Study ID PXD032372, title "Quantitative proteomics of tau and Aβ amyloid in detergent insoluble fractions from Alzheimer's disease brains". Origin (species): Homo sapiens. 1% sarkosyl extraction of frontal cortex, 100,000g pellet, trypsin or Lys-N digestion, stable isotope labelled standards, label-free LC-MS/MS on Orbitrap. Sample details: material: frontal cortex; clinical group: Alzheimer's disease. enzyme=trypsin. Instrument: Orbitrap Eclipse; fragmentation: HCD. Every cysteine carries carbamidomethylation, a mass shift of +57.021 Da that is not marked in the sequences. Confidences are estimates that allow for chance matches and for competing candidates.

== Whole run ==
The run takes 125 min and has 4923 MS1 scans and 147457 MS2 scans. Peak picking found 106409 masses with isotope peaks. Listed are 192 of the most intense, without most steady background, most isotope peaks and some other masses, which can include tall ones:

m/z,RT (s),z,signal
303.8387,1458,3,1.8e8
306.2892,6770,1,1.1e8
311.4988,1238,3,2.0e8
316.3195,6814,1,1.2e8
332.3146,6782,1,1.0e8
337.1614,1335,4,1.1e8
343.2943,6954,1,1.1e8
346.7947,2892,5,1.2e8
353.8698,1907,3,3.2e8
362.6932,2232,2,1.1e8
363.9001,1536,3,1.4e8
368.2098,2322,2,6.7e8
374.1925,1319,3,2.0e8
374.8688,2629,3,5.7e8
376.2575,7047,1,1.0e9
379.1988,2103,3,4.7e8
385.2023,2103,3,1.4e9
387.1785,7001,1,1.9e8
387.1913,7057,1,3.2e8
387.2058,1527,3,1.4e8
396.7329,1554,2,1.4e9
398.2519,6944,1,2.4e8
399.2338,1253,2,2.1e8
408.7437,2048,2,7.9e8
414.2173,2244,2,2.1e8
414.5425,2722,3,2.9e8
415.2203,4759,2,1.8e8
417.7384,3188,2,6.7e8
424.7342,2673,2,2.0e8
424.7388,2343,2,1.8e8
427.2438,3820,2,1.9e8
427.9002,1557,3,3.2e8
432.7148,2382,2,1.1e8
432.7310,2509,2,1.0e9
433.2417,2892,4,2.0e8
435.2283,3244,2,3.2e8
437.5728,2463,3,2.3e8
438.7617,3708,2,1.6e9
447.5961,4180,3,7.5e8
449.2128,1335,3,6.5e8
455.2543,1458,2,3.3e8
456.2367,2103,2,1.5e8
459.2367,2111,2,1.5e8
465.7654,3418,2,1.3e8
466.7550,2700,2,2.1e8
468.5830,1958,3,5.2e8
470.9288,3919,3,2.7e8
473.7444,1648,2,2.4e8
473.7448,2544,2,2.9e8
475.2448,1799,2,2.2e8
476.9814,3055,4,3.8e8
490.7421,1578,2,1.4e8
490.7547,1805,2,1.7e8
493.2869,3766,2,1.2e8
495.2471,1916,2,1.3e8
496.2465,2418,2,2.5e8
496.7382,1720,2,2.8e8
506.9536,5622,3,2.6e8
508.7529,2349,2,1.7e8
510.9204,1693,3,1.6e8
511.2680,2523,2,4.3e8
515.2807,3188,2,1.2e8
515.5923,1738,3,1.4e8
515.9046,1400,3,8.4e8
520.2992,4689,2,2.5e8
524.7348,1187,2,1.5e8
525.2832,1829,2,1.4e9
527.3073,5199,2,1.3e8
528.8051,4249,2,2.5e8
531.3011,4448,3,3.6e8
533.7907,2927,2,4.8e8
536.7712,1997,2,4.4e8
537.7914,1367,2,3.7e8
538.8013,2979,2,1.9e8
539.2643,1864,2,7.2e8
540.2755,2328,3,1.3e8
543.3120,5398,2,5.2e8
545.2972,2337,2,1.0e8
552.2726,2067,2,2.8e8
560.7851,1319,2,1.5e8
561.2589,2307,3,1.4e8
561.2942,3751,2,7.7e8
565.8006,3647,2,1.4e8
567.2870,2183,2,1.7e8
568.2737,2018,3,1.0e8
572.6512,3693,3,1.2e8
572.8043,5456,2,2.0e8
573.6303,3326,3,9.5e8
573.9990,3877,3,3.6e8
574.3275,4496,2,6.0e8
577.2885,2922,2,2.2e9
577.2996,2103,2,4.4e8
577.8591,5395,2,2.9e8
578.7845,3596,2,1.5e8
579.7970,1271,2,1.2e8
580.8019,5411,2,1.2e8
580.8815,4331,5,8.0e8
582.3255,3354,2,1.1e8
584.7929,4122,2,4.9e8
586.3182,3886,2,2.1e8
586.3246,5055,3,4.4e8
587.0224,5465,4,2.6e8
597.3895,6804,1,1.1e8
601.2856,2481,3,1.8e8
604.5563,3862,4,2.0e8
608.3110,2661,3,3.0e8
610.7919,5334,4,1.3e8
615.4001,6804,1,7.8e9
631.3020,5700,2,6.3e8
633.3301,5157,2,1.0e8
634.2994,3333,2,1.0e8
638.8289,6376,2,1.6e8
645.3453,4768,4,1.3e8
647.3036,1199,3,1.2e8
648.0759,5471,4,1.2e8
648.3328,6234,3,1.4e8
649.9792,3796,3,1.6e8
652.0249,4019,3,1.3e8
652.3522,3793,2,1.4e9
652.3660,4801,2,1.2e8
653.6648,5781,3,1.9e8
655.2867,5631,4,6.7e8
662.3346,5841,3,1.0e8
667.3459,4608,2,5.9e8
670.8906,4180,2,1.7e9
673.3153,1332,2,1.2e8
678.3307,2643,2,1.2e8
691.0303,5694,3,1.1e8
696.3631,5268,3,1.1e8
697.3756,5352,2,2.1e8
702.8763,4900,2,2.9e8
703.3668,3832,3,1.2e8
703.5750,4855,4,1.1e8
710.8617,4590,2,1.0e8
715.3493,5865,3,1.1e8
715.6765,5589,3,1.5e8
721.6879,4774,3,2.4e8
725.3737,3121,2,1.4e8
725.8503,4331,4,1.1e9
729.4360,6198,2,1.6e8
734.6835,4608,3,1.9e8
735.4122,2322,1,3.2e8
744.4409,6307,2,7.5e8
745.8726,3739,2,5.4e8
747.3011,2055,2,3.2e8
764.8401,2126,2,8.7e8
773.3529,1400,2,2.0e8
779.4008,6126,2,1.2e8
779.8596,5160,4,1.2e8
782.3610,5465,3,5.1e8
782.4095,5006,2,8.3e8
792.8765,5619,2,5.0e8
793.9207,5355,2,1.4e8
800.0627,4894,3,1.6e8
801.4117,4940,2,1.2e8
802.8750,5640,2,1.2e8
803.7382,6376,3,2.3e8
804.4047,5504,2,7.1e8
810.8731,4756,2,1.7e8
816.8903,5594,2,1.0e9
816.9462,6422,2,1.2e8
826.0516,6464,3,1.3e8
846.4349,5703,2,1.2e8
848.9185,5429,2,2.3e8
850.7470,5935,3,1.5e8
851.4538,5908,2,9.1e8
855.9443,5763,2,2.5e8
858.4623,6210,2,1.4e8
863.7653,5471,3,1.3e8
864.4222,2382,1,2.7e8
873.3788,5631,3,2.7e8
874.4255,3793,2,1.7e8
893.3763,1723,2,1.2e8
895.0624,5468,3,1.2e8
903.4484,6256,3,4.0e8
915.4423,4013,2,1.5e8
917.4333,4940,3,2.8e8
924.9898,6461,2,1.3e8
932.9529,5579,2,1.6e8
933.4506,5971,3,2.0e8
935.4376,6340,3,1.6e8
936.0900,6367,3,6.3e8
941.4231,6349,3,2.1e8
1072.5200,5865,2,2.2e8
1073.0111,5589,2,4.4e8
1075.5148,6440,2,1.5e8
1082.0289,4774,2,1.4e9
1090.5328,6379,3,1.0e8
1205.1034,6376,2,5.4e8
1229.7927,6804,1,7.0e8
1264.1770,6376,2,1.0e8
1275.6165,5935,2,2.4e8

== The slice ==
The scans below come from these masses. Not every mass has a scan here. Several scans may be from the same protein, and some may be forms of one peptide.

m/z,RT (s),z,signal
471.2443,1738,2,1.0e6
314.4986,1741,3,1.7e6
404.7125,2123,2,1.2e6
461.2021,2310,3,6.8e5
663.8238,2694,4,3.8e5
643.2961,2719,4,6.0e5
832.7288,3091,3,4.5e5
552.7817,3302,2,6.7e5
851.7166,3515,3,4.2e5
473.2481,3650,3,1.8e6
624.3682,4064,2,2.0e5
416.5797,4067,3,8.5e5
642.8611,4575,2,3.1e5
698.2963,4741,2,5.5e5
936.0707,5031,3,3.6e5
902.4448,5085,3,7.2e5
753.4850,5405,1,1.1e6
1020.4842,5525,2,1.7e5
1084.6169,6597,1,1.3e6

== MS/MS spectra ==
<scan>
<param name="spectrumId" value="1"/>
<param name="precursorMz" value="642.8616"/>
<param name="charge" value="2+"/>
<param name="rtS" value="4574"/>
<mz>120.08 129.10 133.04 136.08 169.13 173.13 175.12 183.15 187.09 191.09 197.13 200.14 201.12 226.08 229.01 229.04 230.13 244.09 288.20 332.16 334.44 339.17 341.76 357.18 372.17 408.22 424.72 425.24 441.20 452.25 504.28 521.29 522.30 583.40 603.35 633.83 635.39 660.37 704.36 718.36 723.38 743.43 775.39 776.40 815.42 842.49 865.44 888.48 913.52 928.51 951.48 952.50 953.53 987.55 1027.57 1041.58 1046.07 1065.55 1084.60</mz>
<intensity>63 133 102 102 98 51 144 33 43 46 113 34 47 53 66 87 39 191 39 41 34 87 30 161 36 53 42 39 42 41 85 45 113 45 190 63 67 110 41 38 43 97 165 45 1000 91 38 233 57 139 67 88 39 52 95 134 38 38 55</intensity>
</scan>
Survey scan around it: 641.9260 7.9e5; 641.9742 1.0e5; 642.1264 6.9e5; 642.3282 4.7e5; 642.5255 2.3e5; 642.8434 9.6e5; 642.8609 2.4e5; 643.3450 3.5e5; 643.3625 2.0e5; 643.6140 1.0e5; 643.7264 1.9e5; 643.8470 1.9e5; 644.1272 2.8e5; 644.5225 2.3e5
Potential peptides:
1. LSPVLDGVSELR - 99%
Protein: T-box brain protein 1 (TBR1, Q16650)
Explained peaks:
  173.13 a2
  175.12 y1
  201.12 b2
  288.20 y2
  425.24 internal PVLD
  504.28 y4
  603.35 y5
  660.37 y6
  775.39 y7
  888.48 y8
  987.55 y9
  1084.60 y10

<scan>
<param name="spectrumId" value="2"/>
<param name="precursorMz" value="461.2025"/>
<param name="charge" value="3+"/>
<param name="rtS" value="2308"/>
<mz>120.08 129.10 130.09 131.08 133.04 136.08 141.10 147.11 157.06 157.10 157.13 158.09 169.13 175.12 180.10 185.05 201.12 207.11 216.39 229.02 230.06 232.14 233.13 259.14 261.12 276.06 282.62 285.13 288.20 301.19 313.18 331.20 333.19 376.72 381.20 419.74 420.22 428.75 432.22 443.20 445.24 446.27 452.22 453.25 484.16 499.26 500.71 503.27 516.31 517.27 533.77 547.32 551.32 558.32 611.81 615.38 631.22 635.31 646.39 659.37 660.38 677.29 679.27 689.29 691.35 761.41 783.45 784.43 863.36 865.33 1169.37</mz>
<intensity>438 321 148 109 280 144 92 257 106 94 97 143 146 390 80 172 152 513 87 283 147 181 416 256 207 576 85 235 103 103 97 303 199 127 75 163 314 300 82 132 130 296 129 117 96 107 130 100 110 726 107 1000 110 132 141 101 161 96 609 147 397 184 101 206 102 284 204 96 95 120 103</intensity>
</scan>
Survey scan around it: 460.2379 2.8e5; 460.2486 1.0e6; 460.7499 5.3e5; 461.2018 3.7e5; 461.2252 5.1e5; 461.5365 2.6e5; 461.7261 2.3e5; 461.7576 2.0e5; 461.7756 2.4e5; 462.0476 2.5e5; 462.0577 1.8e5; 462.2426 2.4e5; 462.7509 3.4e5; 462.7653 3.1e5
Potential peptides:
1. SFFHCADPSASR - 99%
Protein: Membrane-associated phosphatidylinositol transfer protein 3 (PITPNM3, Q9BZ71)
Explained peaks:
  120.08 immonium F
  133.04 immonium C(cam)
  158.09 y1-NH3
  175.12 y1
  207.11 a2
  259.14 y5^2
  333.19 y3
  420.22 y4
  484.16 internal HCAD
  499.26 y5-H2O
  500.71 y9^2
  517.27 y5
  679.27 b5
  863.36 y8
  865.33 b7

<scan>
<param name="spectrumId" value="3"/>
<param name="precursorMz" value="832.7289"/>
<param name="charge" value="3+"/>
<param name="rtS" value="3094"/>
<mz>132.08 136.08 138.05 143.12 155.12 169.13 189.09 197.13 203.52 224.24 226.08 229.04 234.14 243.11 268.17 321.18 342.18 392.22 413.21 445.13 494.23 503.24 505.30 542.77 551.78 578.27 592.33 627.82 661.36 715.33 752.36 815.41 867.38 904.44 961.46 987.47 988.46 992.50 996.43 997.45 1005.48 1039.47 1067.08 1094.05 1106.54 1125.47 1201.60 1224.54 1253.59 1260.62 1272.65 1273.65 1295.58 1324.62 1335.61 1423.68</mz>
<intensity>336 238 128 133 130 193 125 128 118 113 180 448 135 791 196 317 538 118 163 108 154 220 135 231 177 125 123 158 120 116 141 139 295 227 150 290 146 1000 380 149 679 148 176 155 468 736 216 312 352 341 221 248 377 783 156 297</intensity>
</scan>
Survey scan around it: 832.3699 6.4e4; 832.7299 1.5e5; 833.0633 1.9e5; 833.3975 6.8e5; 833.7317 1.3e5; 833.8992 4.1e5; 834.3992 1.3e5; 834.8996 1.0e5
Potential peptides:
1. KGSISSTQDTPVAVEEDCSLASSK - 99%
Protein: Membrane-associated phosphatidylinositol transfer protein 3 (PITPNM3, Q9BZ71)
Explained peaks:
  169.13 internal PV-CO
  189.09 internal ST
  197.13 internal PV
  234.14 y2
  268.17 internal PVA
  321.18 y3
  392.22 y4
  494.23 b10-H2O^2
  503.24 b10^2
  505.30 y5
  542.77 b11-H2O^2
  551.78 b11^2
  592.33 y6
  627.82 b13-H2O^2
  661.36 b7
  752.36 y7
  815.41 b16^2
  867.38 y8
  904.44 b9
  987.47 b10-H2O
  988.46 b10-NH3
  996.43 y9
  1005.48 b10
  1125.47 y10
  1201.60 b12
  1224.54 y11
  1272.65 b13
  1273.65 b13 13C
  1295.58 y12

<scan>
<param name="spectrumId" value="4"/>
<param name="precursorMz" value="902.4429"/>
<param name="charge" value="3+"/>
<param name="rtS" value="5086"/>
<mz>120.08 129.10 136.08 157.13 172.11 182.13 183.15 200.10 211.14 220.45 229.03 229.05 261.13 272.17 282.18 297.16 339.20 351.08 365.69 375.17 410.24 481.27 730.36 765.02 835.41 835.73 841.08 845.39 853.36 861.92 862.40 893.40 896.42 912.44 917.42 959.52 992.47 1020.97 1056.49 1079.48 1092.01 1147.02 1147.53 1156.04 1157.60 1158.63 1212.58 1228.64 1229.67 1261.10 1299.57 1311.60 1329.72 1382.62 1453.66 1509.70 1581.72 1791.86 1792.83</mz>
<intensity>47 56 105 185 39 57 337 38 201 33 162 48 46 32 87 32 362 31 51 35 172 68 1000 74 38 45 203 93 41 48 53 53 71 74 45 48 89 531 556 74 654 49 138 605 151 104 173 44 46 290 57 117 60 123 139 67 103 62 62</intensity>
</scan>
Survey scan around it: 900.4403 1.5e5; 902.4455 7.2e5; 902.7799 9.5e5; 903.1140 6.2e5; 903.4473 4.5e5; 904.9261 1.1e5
Potential peptides:
1. ALPLQAAGCTGRPLGYYADPSGWGAR - 99%
Protein: T-box brain protein 1 (TBR1, Q16650)
Explained peaks:
  136.08 immonium Y
  157.13 a2
  172.11 internal QA-CO
  183.15 internal LP-CO
  200.10 internal QA
  211.14 internal LP
  282.18 b3
  339.20 internal PLQ
  365.69 y7^2
  410.24 internal PLQA
  481.27 internal PLQAA
  730.36 y7
  841.08 y24^3
  845.39 y8
  861.92 y16^2
  912.44 y17^2
  992.47 y18^2
  1020.97 y19^2
  1056.49 y20^2
  1079.48 y10
  1092.01 y21^2
  1147.02 y22-H2O^2
  1147.53 y22-NH3^2
  1156.04 y22^2
  1212.58 y23^2
  1261.10 y24^2
  1299.57 y12
  1509.70 y14

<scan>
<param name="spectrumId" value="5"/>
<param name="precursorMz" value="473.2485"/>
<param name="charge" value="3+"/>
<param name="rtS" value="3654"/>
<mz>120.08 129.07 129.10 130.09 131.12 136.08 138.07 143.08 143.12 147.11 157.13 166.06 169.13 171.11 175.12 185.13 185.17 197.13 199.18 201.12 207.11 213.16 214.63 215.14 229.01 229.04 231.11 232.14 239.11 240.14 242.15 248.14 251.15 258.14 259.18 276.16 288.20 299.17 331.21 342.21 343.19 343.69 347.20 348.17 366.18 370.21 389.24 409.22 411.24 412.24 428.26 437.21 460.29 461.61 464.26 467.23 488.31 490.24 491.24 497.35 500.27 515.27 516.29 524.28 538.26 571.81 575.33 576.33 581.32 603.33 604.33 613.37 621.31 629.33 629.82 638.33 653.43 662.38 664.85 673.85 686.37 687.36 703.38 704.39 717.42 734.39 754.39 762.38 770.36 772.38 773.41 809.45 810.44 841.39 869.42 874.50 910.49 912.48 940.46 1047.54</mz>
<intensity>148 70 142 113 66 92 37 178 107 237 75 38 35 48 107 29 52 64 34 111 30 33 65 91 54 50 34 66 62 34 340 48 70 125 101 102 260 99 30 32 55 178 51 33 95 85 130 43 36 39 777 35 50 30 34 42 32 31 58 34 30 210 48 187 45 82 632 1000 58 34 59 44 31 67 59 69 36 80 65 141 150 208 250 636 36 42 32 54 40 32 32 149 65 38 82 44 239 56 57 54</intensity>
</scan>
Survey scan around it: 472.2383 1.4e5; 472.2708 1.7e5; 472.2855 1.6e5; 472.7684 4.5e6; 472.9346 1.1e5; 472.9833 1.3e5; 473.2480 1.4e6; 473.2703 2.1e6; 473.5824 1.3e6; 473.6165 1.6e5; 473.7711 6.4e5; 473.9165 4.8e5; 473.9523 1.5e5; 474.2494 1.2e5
Potential peptides:
1. AADIHTFSSVLEK - 99%
Protein: Membrane-associated phosphatidylinositol transfer protein 3 (PITPNM3, Q9BZ71)
Explained peaks:
  120.08 immonium F
  129.10 y1-H2O
  130.09 y1-NH3
  143.08 b2
  147.11 y1
  258.14 y2-H2O
  276.16 y2
  366.18 internal DIH
  389.24 y3
  467.23 internal DIHT
  488.31 y4
  490.24 b5-H2O
  515.27 y9-H2O^2
  524.28 y9^2
  571.81 y10-H2O^2
  575.33 y5
  629.33 y11-H2O^2
  629.82 y11-NH3^2
  638.33 y11^2
  662.38 y6
  664.85 y12-H2O^2
  673.85 y12^2
  809.45 y7
  910.49 y8
  1047.54 y9

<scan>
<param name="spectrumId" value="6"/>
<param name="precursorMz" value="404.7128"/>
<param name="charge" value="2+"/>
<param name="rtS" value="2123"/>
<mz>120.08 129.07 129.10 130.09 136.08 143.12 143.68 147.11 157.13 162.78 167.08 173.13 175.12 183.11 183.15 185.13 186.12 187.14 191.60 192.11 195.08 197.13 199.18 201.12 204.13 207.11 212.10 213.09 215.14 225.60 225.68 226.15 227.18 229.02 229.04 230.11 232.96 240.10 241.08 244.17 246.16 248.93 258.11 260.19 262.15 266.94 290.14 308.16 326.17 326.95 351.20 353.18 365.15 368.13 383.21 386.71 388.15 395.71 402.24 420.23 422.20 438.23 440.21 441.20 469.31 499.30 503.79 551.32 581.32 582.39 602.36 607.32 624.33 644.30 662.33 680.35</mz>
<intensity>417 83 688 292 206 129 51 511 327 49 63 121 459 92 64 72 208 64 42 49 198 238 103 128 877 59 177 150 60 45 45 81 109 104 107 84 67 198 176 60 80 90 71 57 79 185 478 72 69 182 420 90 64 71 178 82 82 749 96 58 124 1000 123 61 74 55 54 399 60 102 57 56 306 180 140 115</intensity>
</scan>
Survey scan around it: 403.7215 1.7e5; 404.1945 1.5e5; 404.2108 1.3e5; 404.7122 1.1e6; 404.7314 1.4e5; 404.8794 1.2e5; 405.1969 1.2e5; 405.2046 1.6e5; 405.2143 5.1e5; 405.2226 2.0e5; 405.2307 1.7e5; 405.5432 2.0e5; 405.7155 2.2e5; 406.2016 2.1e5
Potential peptides:
1. QEISFGK - 99%
Protein: T-box brain protein 1 (TBR1, Q16650) (or a close relative)
Explained peaks:
  120.08 immonium F
  129.10 y1-H2O
  130.09 y1-NH3
  147.11 y1
  173.13 internal IS-CO
  183.11 internal IS-H2O
  186.12 y2-H2O
  201.12 internal IS
  204.13 y2
  230.11 a2
  240.10 b2-H2O
  241.08 b2-NH3
  258.11 b2
  351.20 y3
  353.18 b3-H2O
  395.71 p-H2O^2
  420.23 y4-H2O
  438.23 y4
  440.21 b4-H2O
  441.20 b4-NH3
  551.32 y5
  644.30 b6-H2O
  680.35 y6

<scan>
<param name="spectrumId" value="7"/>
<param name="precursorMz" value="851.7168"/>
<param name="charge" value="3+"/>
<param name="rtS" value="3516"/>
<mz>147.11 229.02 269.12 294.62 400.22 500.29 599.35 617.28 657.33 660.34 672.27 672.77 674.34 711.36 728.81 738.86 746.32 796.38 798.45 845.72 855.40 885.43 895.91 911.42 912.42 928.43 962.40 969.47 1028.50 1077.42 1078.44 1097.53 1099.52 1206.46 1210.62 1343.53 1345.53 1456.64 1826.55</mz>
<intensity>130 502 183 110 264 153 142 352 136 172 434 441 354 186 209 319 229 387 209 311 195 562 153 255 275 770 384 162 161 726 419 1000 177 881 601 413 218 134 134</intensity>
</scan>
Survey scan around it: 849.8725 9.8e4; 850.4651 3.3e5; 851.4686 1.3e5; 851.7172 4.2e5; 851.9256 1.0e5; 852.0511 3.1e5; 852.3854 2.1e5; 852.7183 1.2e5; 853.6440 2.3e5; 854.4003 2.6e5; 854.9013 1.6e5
Potential peptides:
1. (pyro)-QRFPAQGSIEIHEDSEEGCPQR - 90%
Protein: Membrane-associated phosphatidylinositol transfer protein 3 (PITPNM3, Q9BZ71)
Explained peaks:
  400.22 y3
  617.28 y5
  672.27 y11^2
  672.77 y11^2 13C
  674.34 b12^2
  711.36 b6
  728.81 y12^2
  738.86 b13^2
  746.32 y6
  796.38 b14^2
  845.72 p-H2O^3
  855.40 b8
  895.91 b16-NH3^2
  962.40 y8
  1077.42 y9
  1097.53 b10
  1206.46 y10
  1210.62 b11
  1343.53 y11
  1456.64 y12

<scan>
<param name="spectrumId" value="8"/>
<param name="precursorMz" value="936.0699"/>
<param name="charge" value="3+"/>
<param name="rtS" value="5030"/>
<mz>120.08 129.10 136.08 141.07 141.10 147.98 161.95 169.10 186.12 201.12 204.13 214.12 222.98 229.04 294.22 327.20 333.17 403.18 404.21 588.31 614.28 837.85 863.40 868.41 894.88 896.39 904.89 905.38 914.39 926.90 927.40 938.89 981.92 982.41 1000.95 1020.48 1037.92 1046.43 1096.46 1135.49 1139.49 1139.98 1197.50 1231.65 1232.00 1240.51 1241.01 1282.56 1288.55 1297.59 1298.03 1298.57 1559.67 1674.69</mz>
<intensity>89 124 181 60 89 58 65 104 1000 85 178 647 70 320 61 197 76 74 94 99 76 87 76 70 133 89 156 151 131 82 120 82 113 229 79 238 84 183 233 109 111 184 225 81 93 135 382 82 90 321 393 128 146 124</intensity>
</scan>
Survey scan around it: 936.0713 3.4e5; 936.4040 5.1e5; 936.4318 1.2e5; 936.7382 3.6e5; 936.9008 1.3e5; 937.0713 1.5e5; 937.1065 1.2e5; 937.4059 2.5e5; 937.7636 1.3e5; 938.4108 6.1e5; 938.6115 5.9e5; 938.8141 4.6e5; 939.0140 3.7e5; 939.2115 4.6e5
Potential peptides:
1. NVLSDSVESSDDEFFDAREEMAEGK - 99%
Protein: Membrane-associated phosphatidylinositol transfer protein 3 (PITPNM3, Q9BZ71)
Explained peaks:
  120.08 immonium F
  129.10 y1-H2O
  186.12 a2
  201.12 internal LS
  204.13 y2
  214.12 b2
  327.20 b3
  333.17 y3
  403.18 internal LSDS
  404.21 y4
  894.88 y15^2
  981.92 y17^2
  1020.48 y9
  1037.92 y18-NH3^2
  1046.43 y18^2
  1135.49 y10
  1139.49 y20^2
  1139.98 y20^2 13C
  1232.00 y22-NH3^2
  1240.51 y22^2
  1241.01 y22^2 13C
  1282.56 y11
  1288.55 y23-NH3^2

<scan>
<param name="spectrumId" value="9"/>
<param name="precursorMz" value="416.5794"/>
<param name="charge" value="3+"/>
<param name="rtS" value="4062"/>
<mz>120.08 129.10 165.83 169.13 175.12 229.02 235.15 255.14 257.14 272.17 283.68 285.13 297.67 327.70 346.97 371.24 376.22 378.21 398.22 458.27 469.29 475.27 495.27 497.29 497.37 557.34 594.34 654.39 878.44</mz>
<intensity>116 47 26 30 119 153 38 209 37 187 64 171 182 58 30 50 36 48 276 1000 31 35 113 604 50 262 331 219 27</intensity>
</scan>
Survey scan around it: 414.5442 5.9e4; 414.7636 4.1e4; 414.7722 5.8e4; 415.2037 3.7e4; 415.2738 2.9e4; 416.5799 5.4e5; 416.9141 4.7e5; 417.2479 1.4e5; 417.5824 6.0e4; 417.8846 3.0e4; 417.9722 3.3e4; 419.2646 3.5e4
Potential peptides:
1. FHLVPPVSVPR - 99%
Protein: Membrane-associated phosphatidylinositol transfer protein 3 (PITPNM3, Q9BZ71)
Explained peaks:
  120.08 immonium F
  175.12 y1
  255.14 y2-NH3
  257.14 a2
  272.17 y2
  285.13 b2
  297.67 b5^2
  327.70 y6^2
  371.24 y3
  376.22 y7^2
  398.22 b3
  458.27 y4
  469.29 a4
  497.29 b4
  557.34 y5
  594.34 b5
  654.39 y6

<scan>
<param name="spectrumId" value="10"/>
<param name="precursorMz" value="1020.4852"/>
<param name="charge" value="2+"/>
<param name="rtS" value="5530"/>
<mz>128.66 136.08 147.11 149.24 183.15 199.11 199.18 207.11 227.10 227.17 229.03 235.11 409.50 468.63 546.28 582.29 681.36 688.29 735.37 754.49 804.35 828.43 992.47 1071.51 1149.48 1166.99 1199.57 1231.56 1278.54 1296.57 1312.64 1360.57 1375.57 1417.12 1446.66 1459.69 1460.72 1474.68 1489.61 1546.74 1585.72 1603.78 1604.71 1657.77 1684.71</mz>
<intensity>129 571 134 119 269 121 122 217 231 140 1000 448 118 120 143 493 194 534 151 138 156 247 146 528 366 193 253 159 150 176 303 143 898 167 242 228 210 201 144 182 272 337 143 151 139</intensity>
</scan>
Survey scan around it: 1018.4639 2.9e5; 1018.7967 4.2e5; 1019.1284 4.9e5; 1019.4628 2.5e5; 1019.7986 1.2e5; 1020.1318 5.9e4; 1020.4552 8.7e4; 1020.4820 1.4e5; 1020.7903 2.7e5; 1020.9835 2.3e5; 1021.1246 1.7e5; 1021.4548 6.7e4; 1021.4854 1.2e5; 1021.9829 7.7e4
Potential peptides:
1. YAMAGSFLQDQFVSNYAK - 90%
Protein: T-box brain protein 1 (TBR1, Q16650)
Explained peaks:
  136.08 immonium Y
  147.11 y1
  207.11 a2
  235.11 b2
  582.29 y5
  681.36 y6
  828.43 y7
  1071.51 y9
  1199.57 y10
  1312.64 y11
  1603.78 y14

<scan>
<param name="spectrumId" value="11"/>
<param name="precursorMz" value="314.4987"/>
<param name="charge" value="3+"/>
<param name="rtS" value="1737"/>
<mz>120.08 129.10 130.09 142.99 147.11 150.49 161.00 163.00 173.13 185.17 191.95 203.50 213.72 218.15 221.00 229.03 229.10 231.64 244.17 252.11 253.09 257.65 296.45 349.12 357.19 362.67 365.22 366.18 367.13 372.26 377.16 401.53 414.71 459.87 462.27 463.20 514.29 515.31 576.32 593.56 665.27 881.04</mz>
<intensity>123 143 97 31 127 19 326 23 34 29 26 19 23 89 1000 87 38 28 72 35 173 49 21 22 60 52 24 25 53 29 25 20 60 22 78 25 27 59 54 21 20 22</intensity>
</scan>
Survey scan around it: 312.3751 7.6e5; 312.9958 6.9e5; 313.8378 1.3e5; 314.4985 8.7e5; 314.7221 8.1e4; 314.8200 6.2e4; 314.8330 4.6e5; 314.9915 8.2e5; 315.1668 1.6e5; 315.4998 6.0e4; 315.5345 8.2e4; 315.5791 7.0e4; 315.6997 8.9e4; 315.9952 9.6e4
Potential peptides:
1. IDHNPFAK - 99%
Protein: T-box brain protein 1 (TBR1, Q16650) (or a close relative)
Explained peaks:
  120.08 immonium F
  129.10 y1-H2O
  130.09 y1-NH3
  147.11 y1
  218.15 y2
  231.64 y4^2
  357.19 y6^2
  362.67 b6^2
  365.22 y3
  366.18 b3
  367.13 internal DHN
  414.71 y7^2
  462.27 y4
  463.20 b4-NH3
  576.32 y5

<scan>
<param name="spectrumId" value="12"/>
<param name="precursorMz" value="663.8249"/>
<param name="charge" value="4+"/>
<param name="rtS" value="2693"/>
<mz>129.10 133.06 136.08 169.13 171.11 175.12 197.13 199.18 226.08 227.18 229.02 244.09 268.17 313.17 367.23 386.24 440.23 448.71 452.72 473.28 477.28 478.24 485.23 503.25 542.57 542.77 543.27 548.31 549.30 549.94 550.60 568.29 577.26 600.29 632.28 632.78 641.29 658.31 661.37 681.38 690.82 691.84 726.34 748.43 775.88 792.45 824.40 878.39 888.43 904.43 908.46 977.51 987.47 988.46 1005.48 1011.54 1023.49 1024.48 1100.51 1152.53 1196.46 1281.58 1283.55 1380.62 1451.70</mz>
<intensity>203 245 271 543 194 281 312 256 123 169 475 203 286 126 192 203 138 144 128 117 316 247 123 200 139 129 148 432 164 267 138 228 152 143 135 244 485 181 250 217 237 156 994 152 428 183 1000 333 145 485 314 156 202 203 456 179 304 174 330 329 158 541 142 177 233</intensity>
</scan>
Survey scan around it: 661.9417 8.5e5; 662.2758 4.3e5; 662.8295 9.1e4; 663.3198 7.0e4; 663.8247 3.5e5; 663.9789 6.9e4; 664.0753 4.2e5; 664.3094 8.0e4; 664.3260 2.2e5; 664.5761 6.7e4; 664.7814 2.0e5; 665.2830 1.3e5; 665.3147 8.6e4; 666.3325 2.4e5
Against scan 3, the neutral mass is about 156.11 Da heavier. The peaks in common include scan 3's b9, b10 and b10^2. Moved by the same mass: scan 3's y3 to 477.28 (y4 here), y4 to 548.31 (y5 here), y6 to 748.43 (y7 here), y7 to 908.46 (y8 here), y8 to 1023.49 (y9 here).
Potential peptides:
1. KGSISSTQDTPVAVEEDCSLASSKR - 99%
Protein: Membrane-associated phosphatidylinositol transfer protein 3 (PITPNM3, Q9BZ71)
Explained peaks:
  169.13 internal PV-CO
  171.11 internal VA
  175.12 y1
  197.13 internal PV
  244.09 internal QD
  268.17 internal PVA
  367.23 internal PVAV
  386.24 b4
  452.72 b9^2
  473.28 b5
  477.28 y4
  503.25 b10^2
  542.77 b11-H2O^2
  543.27 b6-NH3
  548.31 y5
  549.94 y15^3
  632.28 y11-H2O^2
  632.78 y11-NH3^2
  641.29 y11^2
  690.82 y12^2
  726.34 y13^2
  748.43 y7
  775.88 y14^2
  824.40 y15^2
  904.43 b9
  908.46 y8
  987.47 b10-H2O
  988.46 b10-NH3
  1005.48 b10
  1023.49 y9
  1152.53 y10
  1281.58 y11
  1380.62 y12
  1451.70 y13

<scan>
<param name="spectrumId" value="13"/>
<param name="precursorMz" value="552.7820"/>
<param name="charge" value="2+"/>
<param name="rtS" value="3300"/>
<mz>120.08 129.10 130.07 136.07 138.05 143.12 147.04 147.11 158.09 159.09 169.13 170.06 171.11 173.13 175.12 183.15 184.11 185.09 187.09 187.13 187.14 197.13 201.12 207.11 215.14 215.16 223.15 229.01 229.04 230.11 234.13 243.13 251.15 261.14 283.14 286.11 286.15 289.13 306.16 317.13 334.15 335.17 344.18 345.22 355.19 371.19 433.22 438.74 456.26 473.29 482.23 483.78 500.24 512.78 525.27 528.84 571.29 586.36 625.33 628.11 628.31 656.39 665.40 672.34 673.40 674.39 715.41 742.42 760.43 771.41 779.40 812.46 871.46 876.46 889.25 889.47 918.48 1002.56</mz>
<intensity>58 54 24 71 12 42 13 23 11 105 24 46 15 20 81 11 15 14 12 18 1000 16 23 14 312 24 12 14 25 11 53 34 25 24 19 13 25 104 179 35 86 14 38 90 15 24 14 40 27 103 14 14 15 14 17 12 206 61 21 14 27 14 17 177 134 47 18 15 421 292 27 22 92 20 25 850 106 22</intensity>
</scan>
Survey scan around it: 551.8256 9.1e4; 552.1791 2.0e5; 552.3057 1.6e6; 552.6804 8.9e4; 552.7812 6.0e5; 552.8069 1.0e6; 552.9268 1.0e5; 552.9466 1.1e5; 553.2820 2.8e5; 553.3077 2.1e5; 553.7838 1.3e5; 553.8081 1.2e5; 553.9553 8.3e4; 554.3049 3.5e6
Potential peptides:
1. WFVTPANNR - 99%
Protein: T-box brain protein 1 (TBR1, Q16650)
Explained peaks:
  120.08 immonium F
  158.09 y1-NH3
  159.09 immonium W
  175.12 y1
  286.15 y5^2
  306.16 a2
  334.15 b2
  433.22 b3
  571.29 y5
  672.34 y6
  771.41 y7
  918.48 y8
Likely interfering peptide: TLESSIQGLR, charge 2, m/z 552.31; its peaks: b2 215.14, b3 344.18, y3 345.22, y4 473.29, y5 586.36, y7 760.43, y8 889.47, y9 1002.56

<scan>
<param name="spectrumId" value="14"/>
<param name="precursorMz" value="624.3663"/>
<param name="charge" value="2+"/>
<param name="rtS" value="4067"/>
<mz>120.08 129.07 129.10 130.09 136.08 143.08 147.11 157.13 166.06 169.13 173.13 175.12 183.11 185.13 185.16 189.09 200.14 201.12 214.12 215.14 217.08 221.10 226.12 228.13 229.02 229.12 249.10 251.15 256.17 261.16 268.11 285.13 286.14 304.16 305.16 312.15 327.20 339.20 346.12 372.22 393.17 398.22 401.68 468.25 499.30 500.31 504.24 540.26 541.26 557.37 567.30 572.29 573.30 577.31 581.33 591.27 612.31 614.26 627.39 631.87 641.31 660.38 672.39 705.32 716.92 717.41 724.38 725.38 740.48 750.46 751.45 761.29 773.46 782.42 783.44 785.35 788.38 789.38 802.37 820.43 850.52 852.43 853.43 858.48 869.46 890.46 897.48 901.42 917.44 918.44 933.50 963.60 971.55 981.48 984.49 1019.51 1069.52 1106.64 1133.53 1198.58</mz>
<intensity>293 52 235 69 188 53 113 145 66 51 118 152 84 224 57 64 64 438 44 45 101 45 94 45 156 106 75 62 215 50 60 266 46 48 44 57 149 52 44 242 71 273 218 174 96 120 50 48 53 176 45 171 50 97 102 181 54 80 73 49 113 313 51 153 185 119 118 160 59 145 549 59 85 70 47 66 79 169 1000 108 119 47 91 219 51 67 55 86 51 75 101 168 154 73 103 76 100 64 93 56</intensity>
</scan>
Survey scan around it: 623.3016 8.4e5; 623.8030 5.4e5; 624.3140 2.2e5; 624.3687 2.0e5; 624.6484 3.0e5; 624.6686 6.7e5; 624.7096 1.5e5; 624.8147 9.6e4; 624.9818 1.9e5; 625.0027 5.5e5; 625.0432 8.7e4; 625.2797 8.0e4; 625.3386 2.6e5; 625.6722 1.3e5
The same neutral mass as scan 9, at another charge and at about the same time. Recurring here: that scan's b2, b3 and y1.
Potential peptides:
1. FHLVPPVSVPR - 90%
Protein: Membrane-associated phosphatidylinositol transfer protein 3 (PITPNM3, Q9BZ71)
Explained peaks:
  120.08 immonium F
  175.12 y1
  285.13 b2
  398.22 b3
  751.45 y7
  850.52 y8
  963.60 y9
Likely interfering peptide: YKVPQLEIVPNSAEER, charge 3, m/z 624.67; its peaks: y2 304.16, y4 504.24, y5 591.27, y6 705.32, y7 802.37, b7 858.48, b8 971.55

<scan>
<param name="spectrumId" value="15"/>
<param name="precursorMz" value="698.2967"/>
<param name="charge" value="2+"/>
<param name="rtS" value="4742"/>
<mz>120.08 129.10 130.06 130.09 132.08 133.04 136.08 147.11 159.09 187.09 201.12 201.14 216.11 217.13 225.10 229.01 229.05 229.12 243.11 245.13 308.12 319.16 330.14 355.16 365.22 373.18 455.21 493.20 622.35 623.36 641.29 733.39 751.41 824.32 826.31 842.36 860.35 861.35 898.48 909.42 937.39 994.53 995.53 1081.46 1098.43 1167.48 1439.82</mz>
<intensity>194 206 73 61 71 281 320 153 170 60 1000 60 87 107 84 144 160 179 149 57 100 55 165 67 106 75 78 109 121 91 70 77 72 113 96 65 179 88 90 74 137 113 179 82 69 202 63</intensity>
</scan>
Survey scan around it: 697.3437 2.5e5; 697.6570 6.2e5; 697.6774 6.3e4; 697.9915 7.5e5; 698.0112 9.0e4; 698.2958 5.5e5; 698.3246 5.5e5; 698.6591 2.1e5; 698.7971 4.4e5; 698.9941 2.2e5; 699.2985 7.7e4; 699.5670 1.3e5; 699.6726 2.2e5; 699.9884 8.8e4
Potential peptides:
1. DISGYYGFYSHS - 99%
Protein: T-box brain protein 1 (TBR1, Q16650)
Explained peaks:
  120.08 immonium F
  136.08 immonium Y
  201.12 a2
  225.10 y2-H2O
  229.12 b2
  243.11 y2
  308.12 internal SGY
  330.14 y3
  355.16 b4-H2O
  373.18 b4
  493.20 y4
  842.36 y7-H2O
  860.35 y7
  1167.48 y10
Likely interfering peptide: GWGPHCEICPFQGTVAFK, charge 3, m/z 697.66; its peaks: y1 147.11, y3 365.22, y6 622.35, b7 824.32, b8 937.39

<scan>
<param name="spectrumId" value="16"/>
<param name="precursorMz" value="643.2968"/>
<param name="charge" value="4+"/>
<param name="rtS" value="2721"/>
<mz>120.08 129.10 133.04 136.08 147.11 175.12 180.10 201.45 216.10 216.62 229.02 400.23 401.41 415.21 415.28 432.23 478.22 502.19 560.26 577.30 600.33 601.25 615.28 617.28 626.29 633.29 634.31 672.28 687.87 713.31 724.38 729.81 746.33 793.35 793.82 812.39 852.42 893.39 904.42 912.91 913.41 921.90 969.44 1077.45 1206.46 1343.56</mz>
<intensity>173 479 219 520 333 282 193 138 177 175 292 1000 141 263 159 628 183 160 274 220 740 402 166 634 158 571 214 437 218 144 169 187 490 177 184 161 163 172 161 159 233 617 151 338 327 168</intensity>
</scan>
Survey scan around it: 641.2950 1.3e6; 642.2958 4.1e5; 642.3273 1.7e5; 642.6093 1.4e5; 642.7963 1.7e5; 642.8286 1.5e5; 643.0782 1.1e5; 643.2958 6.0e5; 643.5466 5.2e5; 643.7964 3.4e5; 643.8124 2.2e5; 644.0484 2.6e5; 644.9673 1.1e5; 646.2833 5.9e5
Compared with scan 7, this peptide measures about 17.03 Da heavier. Recurring here: that scan's y3, y5, y6, y10 and y11^2.
Potential peptides:
1. QRFPAQGSIEIHEDSEEGCPQR - 99%
Protein: Membrane-associated phosphatidylinositol transfer protein 3 (PITPNM3, Q9BZ71)
Explained peaks:
  120.08 immonium F
  133.04 immonium C(cam)
  175.12 y1
  216.62 b3^2
  400.23 y3
  415.21 b3-NH3
  432.23 b3
  560.26 y4
  600.33 b5
  617.28 y5
  672.28 y11^2
  746.33 y6
  893.39 y15^2
  904.42 b16-NH3^2
  912.91 y16-H2O^2
  913.41 y16-H2O^2 13C
  921.90 y16^2
  1077.45 b19-NH3^2
  1206.46 y10

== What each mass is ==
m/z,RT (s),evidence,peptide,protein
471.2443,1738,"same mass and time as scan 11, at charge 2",IDHNPFAK,TBR1 (or a close relative)
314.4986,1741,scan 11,IDHNPFAK,TBR1 (or a close relative)
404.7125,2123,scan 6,QEISFGK,TBR1 (or a close relative)
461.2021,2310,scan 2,SFFHCADPSASR,PITPNM3
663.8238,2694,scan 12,KGSISSTQDTPVAVEEDCSLASSKR,PITPNM3
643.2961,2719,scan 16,QRFPAQGSIEIHEDSEEGCPQR,PITPNM3
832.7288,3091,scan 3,KGSISSTQDTPVAVEEDCSLASSK,PITPNM3
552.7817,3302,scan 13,WFVTPANNR,TBR1
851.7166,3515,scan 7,(pyro)-QRFPAQGSIEIHEDSEEGCPQR,PITPNM3
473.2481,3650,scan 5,AADIHTFSSVLEK,PITPNM3
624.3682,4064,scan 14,FHLVPPVSVPR,PITPNM3
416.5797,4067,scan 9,FHLVPPVSVPR,PITPNM3
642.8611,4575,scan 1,LSPVLDGVSELR,TBR1
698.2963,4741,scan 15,DISGYYGFYSHS,TBR1
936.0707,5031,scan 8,NVLSDSVESSDDEFFDAREEMAEGK,PITPNM3
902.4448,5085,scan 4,ALPLQAAGCTGRPLGYYADPSGWGAR,TBR1
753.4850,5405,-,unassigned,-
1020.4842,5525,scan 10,YAMAGSFLQDQFVSNYAK,TBR1
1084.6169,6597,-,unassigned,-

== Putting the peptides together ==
- Scans 1, 4, 6, 10, 11, 13 and 15: 7 peptides of T-box brain protein 1 (TBR1, Q16650). These scans cover residues 83-94, 302-308, 382-389, 425-442, 484-492, 523-548 and 671-682 of its 682 residues. 2 of the peptides could also come from a close relative.
- Scans 2, 3, 5, 7, 8, 9, 12, 14 and 16: 7 peptides of Membrane-associated phosphatidylinositol transfer protein 3 (PITPNM3, Q9BZ71). These scans cover residues 22-46, 102-123, 151-163, 293-317, 432-443 and 452-462 of its 974 residues.